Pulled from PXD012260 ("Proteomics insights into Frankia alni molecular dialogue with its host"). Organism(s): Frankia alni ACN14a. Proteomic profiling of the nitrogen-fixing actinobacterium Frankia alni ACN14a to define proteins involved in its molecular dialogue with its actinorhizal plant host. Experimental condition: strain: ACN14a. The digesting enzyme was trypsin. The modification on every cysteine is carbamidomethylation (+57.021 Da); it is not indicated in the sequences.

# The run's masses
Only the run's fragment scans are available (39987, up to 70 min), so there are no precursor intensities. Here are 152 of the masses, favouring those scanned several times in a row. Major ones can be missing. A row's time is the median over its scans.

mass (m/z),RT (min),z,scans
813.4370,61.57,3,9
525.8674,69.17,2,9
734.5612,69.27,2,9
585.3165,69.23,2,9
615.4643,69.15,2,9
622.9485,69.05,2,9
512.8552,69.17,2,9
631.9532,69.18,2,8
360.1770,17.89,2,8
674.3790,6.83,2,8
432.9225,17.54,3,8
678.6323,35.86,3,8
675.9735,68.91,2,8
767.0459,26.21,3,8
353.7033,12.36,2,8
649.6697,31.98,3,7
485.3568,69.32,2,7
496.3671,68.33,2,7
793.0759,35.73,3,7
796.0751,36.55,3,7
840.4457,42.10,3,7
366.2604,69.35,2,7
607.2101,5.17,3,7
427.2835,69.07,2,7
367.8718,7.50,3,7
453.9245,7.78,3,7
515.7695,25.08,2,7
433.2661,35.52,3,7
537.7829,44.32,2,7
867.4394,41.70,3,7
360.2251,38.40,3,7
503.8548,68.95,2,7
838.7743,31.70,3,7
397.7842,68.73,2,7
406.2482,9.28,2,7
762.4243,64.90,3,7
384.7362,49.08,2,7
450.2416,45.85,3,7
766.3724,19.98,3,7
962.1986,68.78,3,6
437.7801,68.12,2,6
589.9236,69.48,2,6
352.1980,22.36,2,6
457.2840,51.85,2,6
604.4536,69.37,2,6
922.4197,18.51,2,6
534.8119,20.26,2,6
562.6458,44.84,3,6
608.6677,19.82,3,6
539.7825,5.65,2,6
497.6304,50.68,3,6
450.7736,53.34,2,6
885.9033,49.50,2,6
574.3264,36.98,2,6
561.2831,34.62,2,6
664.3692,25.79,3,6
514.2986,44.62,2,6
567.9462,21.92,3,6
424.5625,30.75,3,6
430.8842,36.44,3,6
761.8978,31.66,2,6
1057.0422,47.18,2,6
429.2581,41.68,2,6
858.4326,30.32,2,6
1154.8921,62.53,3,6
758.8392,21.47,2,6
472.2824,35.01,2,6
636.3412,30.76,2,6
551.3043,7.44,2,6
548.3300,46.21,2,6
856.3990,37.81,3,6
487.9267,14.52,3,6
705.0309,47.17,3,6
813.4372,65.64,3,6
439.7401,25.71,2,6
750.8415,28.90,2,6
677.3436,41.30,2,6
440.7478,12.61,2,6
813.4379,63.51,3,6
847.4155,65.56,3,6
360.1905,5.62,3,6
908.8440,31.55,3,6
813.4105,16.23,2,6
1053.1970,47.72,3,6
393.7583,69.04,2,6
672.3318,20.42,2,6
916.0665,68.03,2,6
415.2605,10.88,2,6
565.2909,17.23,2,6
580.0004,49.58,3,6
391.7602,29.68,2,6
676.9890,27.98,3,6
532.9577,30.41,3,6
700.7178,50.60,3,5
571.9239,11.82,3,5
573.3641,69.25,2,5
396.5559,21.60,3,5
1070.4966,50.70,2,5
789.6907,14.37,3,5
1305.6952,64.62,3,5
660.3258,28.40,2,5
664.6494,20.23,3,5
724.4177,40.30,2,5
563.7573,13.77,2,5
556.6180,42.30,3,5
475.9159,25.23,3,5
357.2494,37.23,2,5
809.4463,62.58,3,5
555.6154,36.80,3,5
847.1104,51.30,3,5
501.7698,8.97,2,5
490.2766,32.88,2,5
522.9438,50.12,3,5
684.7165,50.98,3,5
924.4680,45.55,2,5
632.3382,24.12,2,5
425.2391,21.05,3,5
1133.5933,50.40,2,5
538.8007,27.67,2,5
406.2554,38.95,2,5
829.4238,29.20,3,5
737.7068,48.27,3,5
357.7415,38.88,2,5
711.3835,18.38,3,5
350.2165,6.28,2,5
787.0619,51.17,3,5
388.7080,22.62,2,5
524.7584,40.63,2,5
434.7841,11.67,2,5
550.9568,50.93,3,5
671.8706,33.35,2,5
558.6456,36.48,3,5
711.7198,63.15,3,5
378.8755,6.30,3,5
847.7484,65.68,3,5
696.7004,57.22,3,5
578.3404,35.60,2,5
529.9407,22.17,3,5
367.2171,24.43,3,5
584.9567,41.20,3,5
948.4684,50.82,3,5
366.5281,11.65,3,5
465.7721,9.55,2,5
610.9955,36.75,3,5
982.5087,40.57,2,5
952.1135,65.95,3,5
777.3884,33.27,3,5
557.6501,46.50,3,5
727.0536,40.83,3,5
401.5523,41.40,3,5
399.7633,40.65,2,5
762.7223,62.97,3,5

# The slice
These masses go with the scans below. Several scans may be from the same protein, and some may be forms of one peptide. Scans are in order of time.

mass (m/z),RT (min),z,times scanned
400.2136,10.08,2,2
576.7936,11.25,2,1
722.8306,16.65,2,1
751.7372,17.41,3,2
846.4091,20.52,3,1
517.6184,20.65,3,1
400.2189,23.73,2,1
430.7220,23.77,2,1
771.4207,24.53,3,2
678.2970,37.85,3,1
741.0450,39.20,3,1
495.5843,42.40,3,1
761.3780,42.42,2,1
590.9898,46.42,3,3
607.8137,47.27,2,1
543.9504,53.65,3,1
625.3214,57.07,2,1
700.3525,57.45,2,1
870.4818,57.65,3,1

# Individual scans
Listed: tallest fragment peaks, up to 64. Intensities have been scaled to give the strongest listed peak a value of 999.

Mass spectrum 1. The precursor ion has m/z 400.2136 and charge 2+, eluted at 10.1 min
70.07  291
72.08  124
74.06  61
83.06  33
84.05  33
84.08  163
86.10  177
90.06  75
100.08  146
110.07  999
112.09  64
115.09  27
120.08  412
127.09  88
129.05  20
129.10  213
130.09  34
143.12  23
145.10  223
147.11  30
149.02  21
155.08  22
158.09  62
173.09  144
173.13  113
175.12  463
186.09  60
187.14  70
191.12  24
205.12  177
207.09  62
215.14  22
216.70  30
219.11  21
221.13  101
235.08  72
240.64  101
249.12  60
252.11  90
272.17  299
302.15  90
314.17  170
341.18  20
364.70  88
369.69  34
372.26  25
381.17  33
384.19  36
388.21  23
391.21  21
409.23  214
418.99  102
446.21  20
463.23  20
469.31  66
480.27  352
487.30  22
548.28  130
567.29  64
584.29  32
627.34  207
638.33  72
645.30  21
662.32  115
Interpretation: ATFAHPR
Est. probability: 99%
Could also be: none
From: Leucine-binding protein domain-containing protein (FRAAL6287, Q0RCB7)
Fragment annotation: y1 = 175.12; y2 = 272.17; y3 = 409.23; y4 = 480.27; y4²⁺ = 240.64; y5 = 627.34; y5²⁺ = 314.17; y6²⁺ = 364.70; b2 = 173.09; y1-NH3 = 158.09; b2-H2O = 155.08; b3-H2O = 302.15; a2 = 145.10; precursor-H2O²⁺ = 391.21; int FA-CO = 191.12; int FA = 219.11; int TF-CO = 221.13; int TF = 249.12; imm P = 70.07; imm T = 74.06; imm H = 110.07; imm R-NH3 = 112.09; imm F = 120.08

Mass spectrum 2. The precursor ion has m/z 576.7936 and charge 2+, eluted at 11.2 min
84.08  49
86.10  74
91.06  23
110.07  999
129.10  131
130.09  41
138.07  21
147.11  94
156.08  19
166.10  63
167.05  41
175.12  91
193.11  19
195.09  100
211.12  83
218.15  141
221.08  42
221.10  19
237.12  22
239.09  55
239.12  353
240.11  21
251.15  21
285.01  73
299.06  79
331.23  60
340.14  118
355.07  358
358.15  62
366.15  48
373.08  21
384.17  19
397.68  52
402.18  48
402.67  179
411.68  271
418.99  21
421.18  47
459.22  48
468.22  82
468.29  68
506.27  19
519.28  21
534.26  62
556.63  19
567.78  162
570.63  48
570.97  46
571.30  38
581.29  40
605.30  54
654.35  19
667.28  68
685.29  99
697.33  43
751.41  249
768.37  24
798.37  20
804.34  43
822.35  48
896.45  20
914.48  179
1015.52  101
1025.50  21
Interpretation: HTYPGEHLAK
Est. probability: 99%
Could also be: none
From: Methyltransferase type 11 domain-containing protein (FRAAL1250, Q0RRA9)
Fragment annotation: y1 = 147.11; y2 = 218.15; y3 = 331.23; y4 = 468.29; y6 = 654.35; y7 = 751.41; y8 = 914.48; y9 = 1015.52; b2 = 239.12; b3 = 402.18; b6 = 685.29; b7 = 822.35; b7²⁺ = 411.68; b8²⁺ = 468.22; y1-H2O = 129.10; y1-NH3 = 130.09; b2-H2O = 221.10; b3-H2O = 384.17; b6-H2O = 667.28; b7-H2O = 804.34; b7-H2O²⁺ = 402.67; b8-H2O²⁺ = 459.22; a2 = 211.12; precursor-H2O²⁺ = 567.78; int HL = 251.15; int PGEH = 421.18; int PGEHL = 534.26; int PGEHLA = 605.30; imm K-NH3 = 84.08; imm L/I = 86.10; imm H = 110.07

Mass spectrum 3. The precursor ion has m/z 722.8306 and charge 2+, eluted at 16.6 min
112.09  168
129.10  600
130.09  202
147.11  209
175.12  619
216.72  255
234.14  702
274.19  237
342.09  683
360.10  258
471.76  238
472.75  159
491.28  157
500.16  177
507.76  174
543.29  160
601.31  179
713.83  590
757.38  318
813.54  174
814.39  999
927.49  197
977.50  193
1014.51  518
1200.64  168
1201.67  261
Interpretation: EDDASIGHEASVSK
Est. probability: 99%
Could also be: none
From: Transport protein associated with Fe-S cluster assembly (sufB, Q0RH29)
Fragment annotation: y1 = 147.11; y2 = 234.14; y5 = 491.28; y7 = 757.38; y8 = 814.39; y9 = 927.49; y10 = 1014.51; y10²⁺ = 507.76; y11²⁺ = 543.29; b3 = 360.10; y1-H2O = 129.10; y1-NH3 = 130.09; b3-H2O = 342.09; b5-H2O = 500.16; precursor-H2O²⁺ = 713.83

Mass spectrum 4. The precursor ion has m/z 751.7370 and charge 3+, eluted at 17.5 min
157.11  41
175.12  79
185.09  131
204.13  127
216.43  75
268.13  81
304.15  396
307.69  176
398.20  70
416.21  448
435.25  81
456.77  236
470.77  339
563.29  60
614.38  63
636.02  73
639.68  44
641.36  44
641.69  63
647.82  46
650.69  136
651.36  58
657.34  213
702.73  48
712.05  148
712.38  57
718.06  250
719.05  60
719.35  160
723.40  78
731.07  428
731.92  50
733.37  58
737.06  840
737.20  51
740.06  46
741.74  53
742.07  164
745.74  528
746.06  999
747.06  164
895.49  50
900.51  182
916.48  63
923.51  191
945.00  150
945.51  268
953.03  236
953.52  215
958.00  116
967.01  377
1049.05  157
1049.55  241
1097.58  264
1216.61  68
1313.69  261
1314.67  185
Interpretation: RITSRPASAPPTARPTSTTPST
Est. probability: 90%
Could also be: none
From: Leucine-binding protein domain-containing protein (FRAAL6287, Q0RCB7)
Fragment annotation: y3 = 304.15; y12 = 1216.61; y13²⁺ = 657.34; y21²⁺ = 1049.05; b5 = 614.38; b5²⁺ = 307.69; b8²⁺ = 435.25; b9²⁺ = 470.77; b14²⁺ = 731.92; b9-NH3 = 923.51; b14-NH3²⁺ = 723.40; b18-NH3²⁺ = 916.48; b19-NH3²⁺ = 967.01; precursor-H2O³⁺ = 745.74; precursor-NH3³⁺ = 746.06; y21²⁺ iso1 = 1049.55

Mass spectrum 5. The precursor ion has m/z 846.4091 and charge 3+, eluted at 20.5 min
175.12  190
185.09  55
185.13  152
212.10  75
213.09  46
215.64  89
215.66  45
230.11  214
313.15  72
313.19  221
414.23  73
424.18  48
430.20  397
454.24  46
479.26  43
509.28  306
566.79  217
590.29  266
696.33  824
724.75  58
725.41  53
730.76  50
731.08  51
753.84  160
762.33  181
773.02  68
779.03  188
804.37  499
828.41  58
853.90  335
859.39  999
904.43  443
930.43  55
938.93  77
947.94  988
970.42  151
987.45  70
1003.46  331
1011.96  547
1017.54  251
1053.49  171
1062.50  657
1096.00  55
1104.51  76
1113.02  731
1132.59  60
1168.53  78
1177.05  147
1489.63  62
Interpretation: LAQTTQSTVTDGSDDGAATSTTRPR
Est. probability: 99%
Could also be: none
From: Uncharacterized protein (FRAAL5536, Q0REE1)
Fragment annotation: y1 = 175.12; y10 = 1017.54; y10²⁺ = 509.28; y11²⁺ = 566.79; y14²⁺ = 696.33; y15²⁺ = 753.84; y16²⁺ = 804.37; y17²⁺ = 853.90; y18²⁺ = 904.43; y19²⁺ = 947.94; y20²⁺ = 1011.96; y21²⁺ = 1062.50; y22²⁺ = 1113.02; y23²⁺ = 1177.05; b2 = 185.13; b3 = 313.19; b4 = 414.23; y19-H2O²⁺ = 938.93; y20-NH3²⁺ = 1003.46; y21-H2O²⁺ = 1053.49; y22-NH3²⁺ = 1104.51; y23-NH3²⁺ = 1168.53; int QT-H2O = 212.10; int QT = 230.11

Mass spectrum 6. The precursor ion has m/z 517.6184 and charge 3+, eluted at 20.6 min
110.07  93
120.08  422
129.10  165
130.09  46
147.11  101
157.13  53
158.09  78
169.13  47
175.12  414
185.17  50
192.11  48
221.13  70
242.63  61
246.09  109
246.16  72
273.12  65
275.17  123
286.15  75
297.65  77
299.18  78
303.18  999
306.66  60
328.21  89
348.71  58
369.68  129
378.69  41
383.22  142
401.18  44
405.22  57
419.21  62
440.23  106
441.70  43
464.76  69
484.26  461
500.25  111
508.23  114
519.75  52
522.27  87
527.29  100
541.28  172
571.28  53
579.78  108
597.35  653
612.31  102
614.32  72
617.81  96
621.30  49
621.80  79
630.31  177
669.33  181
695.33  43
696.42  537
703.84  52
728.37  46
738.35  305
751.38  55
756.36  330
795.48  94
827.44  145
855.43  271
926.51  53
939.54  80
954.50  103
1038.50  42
Interpretation: RAPDTAGSVVLTHAR
Est. probability: 99%
Could also be: none
From: Methyltransferase type 11 domain-containing protein (FRAAL1250, Q0RRA9)
Fragment annotation: y1 = 175.12; y2 = 246.16; y3 = 383.22; y3²⁺ = 192.11; y4 = 484.26; y4²⁺ = 242.63; y5 = 597.35; y5²⁺ = 299.18; y6 = 696.42; y6²⁺ = 348.71; y7 = 795.48; y9 = 939.54; b4 = 440.23; b6 = 612.31; b6²⁺ = 306.66; b7 = 669.33; b8 = 756.36; b8²⁺ = 378.69; b9 = 855.43; b10 = 954.50; y1-NH3 = 158.09; b6-H2O²⁺ = 297.65; b8-H2O = 738.35; b8-H2O²⁺ = 369.68; b9-H2O²⁺ = 419.21; a8 = 728.37; a9 = 827.44; a10 = 926.51; imm H = 110.07

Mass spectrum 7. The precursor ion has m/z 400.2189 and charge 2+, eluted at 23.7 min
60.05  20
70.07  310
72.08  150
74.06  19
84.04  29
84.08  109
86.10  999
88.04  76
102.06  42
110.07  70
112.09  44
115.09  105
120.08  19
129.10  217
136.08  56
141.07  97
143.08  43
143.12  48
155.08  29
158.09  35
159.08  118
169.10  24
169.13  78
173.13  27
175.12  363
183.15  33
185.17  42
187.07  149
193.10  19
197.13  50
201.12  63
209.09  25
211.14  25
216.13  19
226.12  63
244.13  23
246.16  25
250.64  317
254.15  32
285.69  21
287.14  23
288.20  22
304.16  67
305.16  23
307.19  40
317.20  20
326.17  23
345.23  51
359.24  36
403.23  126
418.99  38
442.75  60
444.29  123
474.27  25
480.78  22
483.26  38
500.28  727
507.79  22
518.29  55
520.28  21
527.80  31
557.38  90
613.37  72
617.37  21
Interpretation: ADLPVER
Est. probability: 99%
Could also be: none
From: Thymidine phosphorylase (deoA, Q0RRG3)
Fragment annotation: y1 = 175.12; y2 = 304.16; y3 = 403.23; y4 = 500.28; y4²⁺ = 250.64; y5 = 613.37; y5²⁺ = 307.19; b2 = 187.07; y1-NH3 = 158.09; y2-NH3 = 287.14; y4-NH3 = 483.26; a2 = 159.08; int PV-CO = 169.13; int LP-CO = 183.15; int PV = 197.13; int LP = 211.14; int DLP = 326.17; imm P = 70.07; imm V = 72.08; imm E-H2O = 84.04; imm L/I = 86.10; imm D = 88.04; imm E = 102.06; imm R-NH3 = 112.09

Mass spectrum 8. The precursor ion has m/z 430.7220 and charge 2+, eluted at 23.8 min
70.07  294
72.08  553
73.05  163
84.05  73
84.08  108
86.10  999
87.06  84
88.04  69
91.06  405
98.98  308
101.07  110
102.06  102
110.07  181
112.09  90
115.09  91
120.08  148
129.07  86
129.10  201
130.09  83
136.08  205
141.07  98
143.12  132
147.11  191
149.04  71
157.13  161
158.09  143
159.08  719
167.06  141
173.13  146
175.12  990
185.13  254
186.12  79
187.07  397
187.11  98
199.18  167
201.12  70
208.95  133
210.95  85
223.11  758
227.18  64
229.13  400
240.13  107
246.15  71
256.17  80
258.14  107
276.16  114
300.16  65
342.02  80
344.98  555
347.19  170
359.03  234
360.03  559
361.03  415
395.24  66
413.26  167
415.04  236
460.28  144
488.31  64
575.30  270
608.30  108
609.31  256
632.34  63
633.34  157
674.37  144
Interpretation: DAVDIAEK
Est. probability: 99%
Could also be: none
From: Alanine racemase (FRAAL1122, Q0RRN1)
Fragment annotation: y1 = 147.11; y2 = 276.16; y3 = 347.19; y4 = 460.28; y5 = 575.30; y6 = 674.37; b2 = 187.07; y1-H2O = 129.10; y1-NH3 = 130.09; a1 = 88.04; a2 = 159.08; a3 = 258.14; imm V = 72.08; imm E-H2O = 84.05; imm K-NH3 = 84.08; imm L/I = 86.10; imm E = 102.06

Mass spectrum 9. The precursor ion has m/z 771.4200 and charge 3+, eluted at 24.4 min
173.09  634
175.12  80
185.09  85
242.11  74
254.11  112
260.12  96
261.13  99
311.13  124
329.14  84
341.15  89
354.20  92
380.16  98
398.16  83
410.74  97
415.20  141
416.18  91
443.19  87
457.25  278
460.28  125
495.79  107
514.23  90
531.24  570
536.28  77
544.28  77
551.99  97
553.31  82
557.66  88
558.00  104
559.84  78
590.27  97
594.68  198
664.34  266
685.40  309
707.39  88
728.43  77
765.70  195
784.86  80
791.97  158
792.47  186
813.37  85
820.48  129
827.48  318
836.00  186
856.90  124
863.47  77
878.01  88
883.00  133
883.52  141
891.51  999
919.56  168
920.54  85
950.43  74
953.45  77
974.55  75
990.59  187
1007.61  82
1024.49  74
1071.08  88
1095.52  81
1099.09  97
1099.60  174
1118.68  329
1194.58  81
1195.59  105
Interpretation: RKGDLHLVAKPPAAGAAQPSSSGP
Est. probability: 99%
Could also be: none
From: SnoaL-like domain-containing protein (FRAAL1386, Q0RQX8)
Fragment annotation: y2 = 173.09; y3 = 260.12; y6 = 531.24; y14 = 1194.58; b4 = 457.25; b6 = 707.39; b6²⁺ = 354.20; b7 = 820.48; b7²⁺ = 410.74; b8 = 919.56; b8²⁺ = 460.28; b9 = 990.59; b9²⁺ = 495.79; b10 = 1118.68; b10²⁺ = 559.84; b16²⁺ = 791.97; b17²⁺ = 827.48; b18²⁺ = 891.51; b23²⁺ = 1099.09; y3-H2O = 242.11; y4-H2O = 329.14; y5-H2O = 416.18; b5-NH3 = 553.31; b18-NH3²⁺ = 883.00; b20-H2O²⁺ = 974.55; int PS = 185.09; b23²⁺ iso1 = 1099.60; y14 iso1 = 1195.59

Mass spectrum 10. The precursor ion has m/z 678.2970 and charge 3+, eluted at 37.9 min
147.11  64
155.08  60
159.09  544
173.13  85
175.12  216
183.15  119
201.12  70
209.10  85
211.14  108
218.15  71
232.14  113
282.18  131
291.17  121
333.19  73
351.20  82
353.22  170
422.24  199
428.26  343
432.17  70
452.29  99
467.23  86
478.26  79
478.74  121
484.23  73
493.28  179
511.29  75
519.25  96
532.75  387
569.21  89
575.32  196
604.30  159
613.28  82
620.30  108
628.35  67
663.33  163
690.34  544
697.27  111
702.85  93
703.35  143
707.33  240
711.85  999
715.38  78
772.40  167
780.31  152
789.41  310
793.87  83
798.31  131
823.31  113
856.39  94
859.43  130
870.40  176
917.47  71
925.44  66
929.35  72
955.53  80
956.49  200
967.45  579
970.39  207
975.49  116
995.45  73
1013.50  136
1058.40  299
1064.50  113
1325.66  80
Interpretation: AACHEGATMEWVDGNIGSK
Est. probability: 99%
Could also be: none
From: Transport protein associated with Fe-S cluster assembly (sufB, Q0RH29)
Fragment annotation: y1 = 147.11; y3 = 291.17; y6 = 575.32; y7 = 690.34; y8 = 789.41; y9 = 975.49; b5 = 569.21; b7 = 697.27; b8 = 798.31; b9 = 929.35; b10 = 1058.40; b8-H2O = 780.31; imm W = 159.09
Probable co-eluting peptide: SAPLAAVPPGSAGPSGSAEPGVR/3 at m/z 678.02, with y1 = 175.12; y4 = 428.26; b6 = 511.29; y8 = 772.40; y9 = 859.43; y11 = 1013.50

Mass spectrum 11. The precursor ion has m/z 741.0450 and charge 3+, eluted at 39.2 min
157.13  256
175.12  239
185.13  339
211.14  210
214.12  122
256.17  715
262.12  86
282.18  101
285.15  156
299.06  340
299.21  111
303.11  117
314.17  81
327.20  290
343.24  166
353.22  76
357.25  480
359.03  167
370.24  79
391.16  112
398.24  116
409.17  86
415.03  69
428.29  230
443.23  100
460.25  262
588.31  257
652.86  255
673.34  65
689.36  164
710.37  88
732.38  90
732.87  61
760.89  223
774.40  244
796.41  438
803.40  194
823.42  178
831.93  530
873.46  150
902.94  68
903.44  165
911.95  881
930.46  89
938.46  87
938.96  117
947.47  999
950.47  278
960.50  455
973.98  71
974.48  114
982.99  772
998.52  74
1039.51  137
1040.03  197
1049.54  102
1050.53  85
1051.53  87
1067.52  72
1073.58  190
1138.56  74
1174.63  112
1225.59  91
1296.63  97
Interpretation: AALAACAATDRVVFNTGAPSTR as its M+1 isotope
Est. probability: 99%
Could also be: none
From: Leucine-binding protein domain-containing protein (FRAAL6287, Q0RCB7)
Fragment annotation: y1 = 175.12; y4 = 460.25; y6 = 588.31; y7 = 689.36; y8 = 803.40; y9 = 950.47; y10 = 1049.54; y12²⁺ = 652.86; y13²⁺ = 710.37; y14²⁺ = 760.89; y15²⁺ = 796.41; y16²⁺ = 831.93; y17²⁺ = 911.95; y18²⁺ = 947.47; y19²⁺ = 982.99; b3 = 256.17; b4 = 327.20; b5 = 398.24; y4-NH3 = 443.23; y16-NH3²⁺ = 823.42; y17-H2O²⁺ = 902.94; y17-NH3²⁺ = 903.44; y18-H2O²⁺ = 938.46; y18-NH3²⁺ = 938.96; y19-H2O²⁺ = 973.98; a4 = 299.21; a5 = 370.24; int AL-CO = 157.13; int AL = 185.13; int FN = 262.12; int AAC = 303.11; y19-H2O²⁺ iso1 = 974.48

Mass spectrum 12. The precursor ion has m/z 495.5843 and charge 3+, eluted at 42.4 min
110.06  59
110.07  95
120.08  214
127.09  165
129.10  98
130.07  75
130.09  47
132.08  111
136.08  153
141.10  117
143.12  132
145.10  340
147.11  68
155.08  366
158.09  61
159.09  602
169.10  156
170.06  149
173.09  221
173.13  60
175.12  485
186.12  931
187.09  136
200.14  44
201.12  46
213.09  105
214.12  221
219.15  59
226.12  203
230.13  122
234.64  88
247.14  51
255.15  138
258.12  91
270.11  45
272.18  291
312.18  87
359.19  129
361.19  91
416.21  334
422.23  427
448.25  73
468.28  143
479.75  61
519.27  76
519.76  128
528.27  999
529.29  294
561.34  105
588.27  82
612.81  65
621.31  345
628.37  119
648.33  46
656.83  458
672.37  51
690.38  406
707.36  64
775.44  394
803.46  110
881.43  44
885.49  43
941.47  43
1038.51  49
Interpretation: ATAWPDLFDRHR
Est. probability: 99%
Could also be: none
From: Methyltransferase type 11 domain-containing protein (FRAAL1250, Q0RRA9)
Fragment annotation: y1 = 175.12; y2 = 312.18; y3 = 468.28; y3²⁺ = 234.64; y6²⁺ = 422.23; y7²⁺ = 479.75; y8²⁺ = 528.27; y9²⁺ = 621.31; y10²⁺ = 656.83; y11²⁺ = 707.36; b2 = 173.09; y1-NH3 = 158.09; y8-NH3 = 1038.51; y8-H2O²⁺ = 519.27; y8-NH3²⁺ = 519.76; y9-NH3²⁺ = 612.81; b2-H2O = 155.08; b3-H2O = 226.12; a2 = 145.10; int PD = 213.09; int AW-CO = 230.13; int AW = 258.12; int PDLFD = 588.27; imm H = 110.07; imm F = 120.08; imm W = 159.09
Probable co-eluting peptide: NVFVIGPDK/2 at m/z 494.78, with y1 = 147.11; b2 = 214.12; y3 = 359.19; b3 = 361.19; y4 = 416.21; y6 = 628.37; y7 = 775.44

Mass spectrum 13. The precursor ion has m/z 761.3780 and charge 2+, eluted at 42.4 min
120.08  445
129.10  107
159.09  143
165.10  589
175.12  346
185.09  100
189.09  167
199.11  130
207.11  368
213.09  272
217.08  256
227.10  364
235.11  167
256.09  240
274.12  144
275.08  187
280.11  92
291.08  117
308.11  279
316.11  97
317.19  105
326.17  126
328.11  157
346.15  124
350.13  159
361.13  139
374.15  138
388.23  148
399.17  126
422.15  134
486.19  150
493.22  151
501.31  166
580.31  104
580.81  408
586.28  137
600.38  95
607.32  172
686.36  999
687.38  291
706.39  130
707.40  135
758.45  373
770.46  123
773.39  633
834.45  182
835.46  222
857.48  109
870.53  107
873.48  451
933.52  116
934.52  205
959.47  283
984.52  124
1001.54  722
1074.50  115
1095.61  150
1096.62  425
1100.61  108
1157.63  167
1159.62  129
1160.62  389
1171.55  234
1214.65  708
Interpretation: FCGGVQDASVLAAAR
Est. probability: 99%
Could also be: none
From: Leucine-binding protein domain-containing protein (FRAAL6287, Q0RCB7)
Fragment annotation: y1 = 175.12; y3 = 317.19; y4 = 388.23; y5 = 501.31; y6 = 600.38; y8 = 758.45; y9 = 873.48; y10 = 1001.54; y11 = 1100.61; y12 = 1157.63; y13 = 1214.65; b2 = 308.11; b4 = 422.15; y10-NH3 = 984.52; a2 = 280.11; int CGG = 275.08; int CGGV = 374.15; imm F = 120.08
Probable co-eluting peptide: DTGSPEVQVAM(+15.99)LTR/2 at m/z 760.37, with b2 = 217.08; b4 = 361.13; y5 = 607.32; y6 = 706.39; y7 = 834.45; y8 = 933.52; y10 = 1159.62

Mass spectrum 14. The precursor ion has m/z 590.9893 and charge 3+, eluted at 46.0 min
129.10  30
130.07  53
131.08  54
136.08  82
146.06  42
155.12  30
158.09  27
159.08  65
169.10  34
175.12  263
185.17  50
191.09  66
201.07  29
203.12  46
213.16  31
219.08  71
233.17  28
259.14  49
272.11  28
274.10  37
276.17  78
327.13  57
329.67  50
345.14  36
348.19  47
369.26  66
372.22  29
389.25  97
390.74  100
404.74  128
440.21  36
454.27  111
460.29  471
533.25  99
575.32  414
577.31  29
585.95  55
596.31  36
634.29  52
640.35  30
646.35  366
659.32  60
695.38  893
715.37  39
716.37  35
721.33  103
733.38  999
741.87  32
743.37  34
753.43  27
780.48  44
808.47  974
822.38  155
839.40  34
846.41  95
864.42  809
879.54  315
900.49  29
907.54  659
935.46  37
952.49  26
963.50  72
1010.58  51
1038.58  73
Interpretation: VLRPGGDLVMSADALTR
Est. probability: 99%
Could also be: none
From: Methyltransferase type 11 domain-containing protein (FRAAL1250, Q0RRA9)
Fragment annotation: y1 = 175.12; y2 = 276.17; y3 = 389.25; y4 = 460.29; y5 = 575.32; y6 = 646.35; y7 = 733.38; y8 = 864.42; y9 = 963.50; y11²⁺ = 596.31; b2 = 213.16; b3 = 369.26; b7 = 695.38; b7²⁺ = 348.19; b8 = 808.47; b8²⁺ = 404.74; b9 = 907.54; b9²⁺ = 454.27; b10 = 1038.58; y1-NH3 = 158.09; y2-NH3 = 259.14; y3-NH3 = 372.22; y7-H2O = 715.37; y8-H2O = 846.41; a2 = 185.17; a9 = 879.54; a10 = 1010.58; int SA-CO = 131.08; int SA = 159.08; int MS-CO = 191.09; int MS-H2O = 201.07; int MS = 219.08; int SAD = 274.10; int PGGD = 327.13; int SADA = 345.14; int PGGDL = 440.21
Probable co-eluting peptide: QYIRDYLTSTGWDR/3 at m/z 591.96, with y4 = 533.25; y5 = 634.29; y6 = 721.33; y7 = 822.38; b6 = 839.40; y8 = 935.46; b7 = 952.49

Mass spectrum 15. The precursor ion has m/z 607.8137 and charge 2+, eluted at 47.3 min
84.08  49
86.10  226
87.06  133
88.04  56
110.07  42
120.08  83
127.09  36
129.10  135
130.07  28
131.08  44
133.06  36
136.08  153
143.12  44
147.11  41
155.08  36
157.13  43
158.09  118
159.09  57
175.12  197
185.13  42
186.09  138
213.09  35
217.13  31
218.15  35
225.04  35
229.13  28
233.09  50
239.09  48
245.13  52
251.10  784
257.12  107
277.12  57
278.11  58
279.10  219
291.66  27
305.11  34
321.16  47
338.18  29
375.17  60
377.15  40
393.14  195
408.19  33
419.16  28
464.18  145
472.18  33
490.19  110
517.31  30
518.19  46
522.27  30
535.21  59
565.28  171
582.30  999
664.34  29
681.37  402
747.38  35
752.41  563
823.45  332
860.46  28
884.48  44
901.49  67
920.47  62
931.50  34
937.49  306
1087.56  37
Interpretation: GPEAIQELMAR
Est. probability: 90%
Could also be: none
From: SnoaL-like domain-containing protein (FRAAL1386, Q0RQX8)
Fragment annotation: y1 = 175.12; y6 = 747.38; y7 = 860.46; y8 = 931.50; b2 = 155.08; y1-NH3 = 158.09; y2-NH3 = 229.13; a2 = 127.09; imm L/I = 86.10
Probable co-eluting peptide: DYNAAVPFYR/2 at m/z 608.29, with b2 = 279.10; y2 = 338.18; b3 = 393.14; b4 = 464.18; b5 = 535.21; y4 = 582.30; y5 = 681.37; y6 = 752.41; y7 = 823.45; y8 = 937.49

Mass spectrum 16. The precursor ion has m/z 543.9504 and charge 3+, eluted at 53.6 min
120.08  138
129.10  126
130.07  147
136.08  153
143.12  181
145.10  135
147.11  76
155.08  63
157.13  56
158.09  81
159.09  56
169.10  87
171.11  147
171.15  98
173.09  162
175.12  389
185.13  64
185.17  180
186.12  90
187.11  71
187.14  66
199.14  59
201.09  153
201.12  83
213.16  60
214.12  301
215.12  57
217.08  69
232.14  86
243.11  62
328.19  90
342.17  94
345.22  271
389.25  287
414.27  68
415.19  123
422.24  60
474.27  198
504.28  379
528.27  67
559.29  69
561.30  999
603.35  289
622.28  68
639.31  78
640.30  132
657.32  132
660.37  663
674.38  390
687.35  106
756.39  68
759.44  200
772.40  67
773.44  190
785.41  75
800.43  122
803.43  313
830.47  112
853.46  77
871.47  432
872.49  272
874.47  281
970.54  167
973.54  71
Interpretation: TAGNALEVAEAVDTLR
Est. probability: 99%
Could also be: none
From: Thymidine phosphorylase (deoA, Q0RRG3)
Fragment annotation: y1 = 175.12; y3 = 389.25; y4 = 504.28; y5 = 603.35; y6 = 674.38; y7 = 803.43; y8 = 874.47; y9 = 973.54; b2 = 173.09; b7 = 657.32; b8 = 756.39; y1-NH3 = 158.09; y3-H2O²⁺ = 186.12; b2-H2O = 155.08; b7-H2O = 639.31; b7-NH3 = 640.30; a2 = 145.10; int AGN = 243.11

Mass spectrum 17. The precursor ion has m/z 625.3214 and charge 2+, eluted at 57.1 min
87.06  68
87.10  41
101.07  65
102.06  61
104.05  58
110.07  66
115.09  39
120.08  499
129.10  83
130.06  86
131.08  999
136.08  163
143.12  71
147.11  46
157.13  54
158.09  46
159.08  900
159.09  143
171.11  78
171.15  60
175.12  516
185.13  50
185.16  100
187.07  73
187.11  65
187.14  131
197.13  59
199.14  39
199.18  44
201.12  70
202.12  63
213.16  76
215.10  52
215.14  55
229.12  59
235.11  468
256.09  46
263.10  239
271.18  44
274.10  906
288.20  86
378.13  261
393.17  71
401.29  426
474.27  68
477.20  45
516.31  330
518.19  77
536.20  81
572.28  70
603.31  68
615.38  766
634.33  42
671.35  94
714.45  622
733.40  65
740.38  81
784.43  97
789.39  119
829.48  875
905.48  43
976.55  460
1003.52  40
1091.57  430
Interpretation: SADFDVVDLIR
Est. probability: 90%
Could also be: none
From: Thymidine phosphorylase (deoA, Q0RRG3)
Fragment annotation: y1 = 175.12; y2 = 288.20; y3 = 401.29; y4 = 516.31; y5 = 615.38; y6 = 714.45; y7 = 829.48; y8 = 976.55; y9 = 1091.57; b2 = 159.08; b3 = 274.10; b5 = 536.20; y1-NH3 = 158.09; y2-NH3 = 271.18; b3-H2O = 256.09; b5-H2O = 518.19; a2 = 131.08; int VV-CO = 171.15; int AD = 187.07; int DV-CO = 187.11; int VV = 199.14; int DL-CO = 201.12; int DV = 215.10; int DL = 229.12; int DF-CO = 235.11; int DF = 263.10; int DFD = 378.13; int DFDV = 477.20; imm F = 120.08

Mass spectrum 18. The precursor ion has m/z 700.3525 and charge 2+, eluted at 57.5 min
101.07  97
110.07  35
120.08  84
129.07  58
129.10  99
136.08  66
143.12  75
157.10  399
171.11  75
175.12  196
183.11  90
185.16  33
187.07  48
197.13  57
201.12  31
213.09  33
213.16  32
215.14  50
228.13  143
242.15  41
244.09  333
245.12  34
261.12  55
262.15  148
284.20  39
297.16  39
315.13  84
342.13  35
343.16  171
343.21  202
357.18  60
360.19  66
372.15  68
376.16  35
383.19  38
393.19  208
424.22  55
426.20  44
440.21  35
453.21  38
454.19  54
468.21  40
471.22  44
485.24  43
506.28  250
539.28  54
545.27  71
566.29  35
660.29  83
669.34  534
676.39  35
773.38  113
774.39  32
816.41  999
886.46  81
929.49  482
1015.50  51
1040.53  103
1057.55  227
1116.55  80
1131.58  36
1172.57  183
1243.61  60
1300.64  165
Interpretation: VGADQLFYLMSR
Est. probability: 99%
Could also be: none
From: Transport protein associated with Fe-S cluster assembly (sufB, Q0RH29)
Fragment annotation: y1 = 175.12; y2 = 262.15; y3 = 393.19; y4 = 506.28; y5 = 669.34; y6 = 816.41; y7 = 929.49; y8 = 1057.55; y9 = 1172.57; y10 = 1243.61; y11 = 1300.64; b2 = 157.10; b3 = 228.13; b4 = 343.16; b5 = 471.22; y2-NH3 = 245.12; y3-NH3 = 376.16; y8-NH3 = 1040.53; b5-H2O = 453.21; b5-NH3 = 454.19; b6-H2O = 566.29; a2 = 129.10; int GA = 129.07; int AD = 187.07; int QL = 242.15; int DQ = 244.09; int ADQ = 315.13; int DQL = 357.18; int LFY = 424.22; imm Q = 101.07; imm F = 120.08; imm Y = 136.08

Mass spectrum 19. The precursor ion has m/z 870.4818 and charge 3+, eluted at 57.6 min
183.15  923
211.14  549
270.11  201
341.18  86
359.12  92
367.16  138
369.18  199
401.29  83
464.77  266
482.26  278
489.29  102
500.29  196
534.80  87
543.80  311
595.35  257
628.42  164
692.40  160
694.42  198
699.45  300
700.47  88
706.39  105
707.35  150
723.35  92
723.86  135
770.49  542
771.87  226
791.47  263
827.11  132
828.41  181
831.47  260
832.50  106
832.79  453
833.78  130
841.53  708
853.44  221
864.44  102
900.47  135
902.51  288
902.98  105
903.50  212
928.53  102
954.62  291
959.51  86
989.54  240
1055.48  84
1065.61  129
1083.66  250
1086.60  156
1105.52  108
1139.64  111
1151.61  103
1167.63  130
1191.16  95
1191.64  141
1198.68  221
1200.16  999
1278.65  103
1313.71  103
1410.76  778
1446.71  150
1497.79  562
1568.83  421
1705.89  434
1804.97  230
Interpretation: LPPGDVLIVHASPDDELAAANILLR
Est. probability: 99%
Could also be: none
From: Leucine-binding protein domain-containing protein (FRAAL6287, Q0RCB7)
Fragment annotation: y3 = 401.29; y5 = 628.42; y6 = 699.45; y7 = 770.49; y8 = 841.53; y9 = 954.62; y10 = 1083.66; y11 = 1198.68; y12 = 1313.71; y13 = 1410.76; y14 = 1497.79; y15 = 1568.83; y16 = 1705.89; y16²⁺ = 853.44; y17 = 1804.97; y17²⁺ = 902.98; y20²⁺ = 1065.61; y22²⁺ = 1151.61; y23²⁺ = 1200.16; y24³⁺ = 832.79; b2 = 211.14; b7 = 692.40; b14²⁺ = 706.39; b16²⁺ = 828.41; y23-H2O²⁺ = 1191.16; y23-NH3²⁺ = 1191.64; a2 = 183.15; int PGD = 270.11; int PPGD = 367.16; int PGDV = 369.18; int PGDVL = 482.26; int PGDVLI = 595.35

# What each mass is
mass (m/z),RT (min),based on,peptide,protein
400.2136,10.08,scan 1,ATFAHPR,Leucine-binding protein domain-containing protein (Q0RCB7)
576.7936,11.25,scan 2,HTYPGEHLAK,Methyltransferase type 11 domain-containing protein (Q0RRA9)
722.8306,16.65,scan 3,EDDASIGHEASVSK,sufB
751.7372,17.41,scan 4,RITSRPASAPPTARPTSTTPST,Leucine-binding protein domain-containing protein (Q0RCB7)
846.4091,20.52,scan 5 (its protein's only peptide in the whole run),LAQTTQSTVTDGSDDGAATSTTRPR,Uncharacterized protein (Q0REE1) (rests on one peptide)
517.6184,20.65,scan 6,RAPDTAGSVVLTHAR,Methyltransferase type 11 domain-containing protein (Q0RRA9)
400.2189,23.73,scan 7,ADLPVER,deoA
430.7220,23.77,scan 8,DAVDIAEK,Alanine racemase (Q0RRN1)
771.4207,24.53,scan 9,RKGDLHLVAKPPAAGAAQPSSSGP,SnoaL-like domain-containing protein (Q0RQX8)
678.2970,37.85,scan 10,AACHEGATMEWVDGNIGSK,sufB
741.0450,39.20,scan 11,AALAACAATDRVVFNTGAPSTR as its M+1 isotope,Leucine-binding protein domain-containing protein (Q0RCB7)
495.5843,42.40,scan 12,ATAWPDLFDRHR,Methyltransferase type 11 domain-containing protein (Q0RRA9)
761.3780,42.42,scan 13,FCGGVQDASVLAAAR,Leucine-binding protein domain-containing protein (Q0RCB7)
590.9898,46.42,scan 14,VLRPGGDLVMSADALTR,Methyltransferase type 11 domain-containing protein (Q0RRA9)
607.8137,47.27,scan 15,GPEAIQELMAR,SnoaL-like domain-containing protein (Q0RQX8)
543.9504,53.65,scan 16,TAGNALEVAEAVDTLR,deoA
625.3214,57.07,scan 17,SADFDVVDLIR,deoA
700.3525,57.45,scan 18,VGADQLFYLMSR,sufB
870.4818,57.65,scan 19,LPPGDVLIVHASPDDELAAANILLR,Leucine-binding protein domain-containing protein (Q0RCB7)

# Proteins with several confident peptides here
- Scans 1, 4, 11, 13 and 19: 5 peptides of Leucine-binding protein domain-containing protein (FRAAL6287, Q0RCB7). These scans cover residues 92-113, 194-218, 300-314 and 360-388 of its 388 residues.
- Scans 2, 6, 12 and 14: 4 peptides of Methyltransferase type 11 domain-containing protein (FRAAL1250, Q0RRA9). These scans cover residues 122-150, 157-166 and 219-233 of its 237 residues.
- Scans 3, 10 and 18: 3 peptides of Transport protein associated with Fe-S cluster assembly (sufB, Q0RH29). These scans cover residues 281-299 and 401-426 of its 470 residues.
- Scans 7, 16 and 17: 3 peptides of Thymidine phosphorylase (deoA, Q0RRG3). These scans cover residues 2-12, 136-142 and 250-265 of its 447 residues.
- Scans 9 and 15: 2 peptides of SnoaL-like domain-containing protein (FRAAL1386, Q0RQX8). These scans cover residues 37-47 and 113-136 of its 136 residues.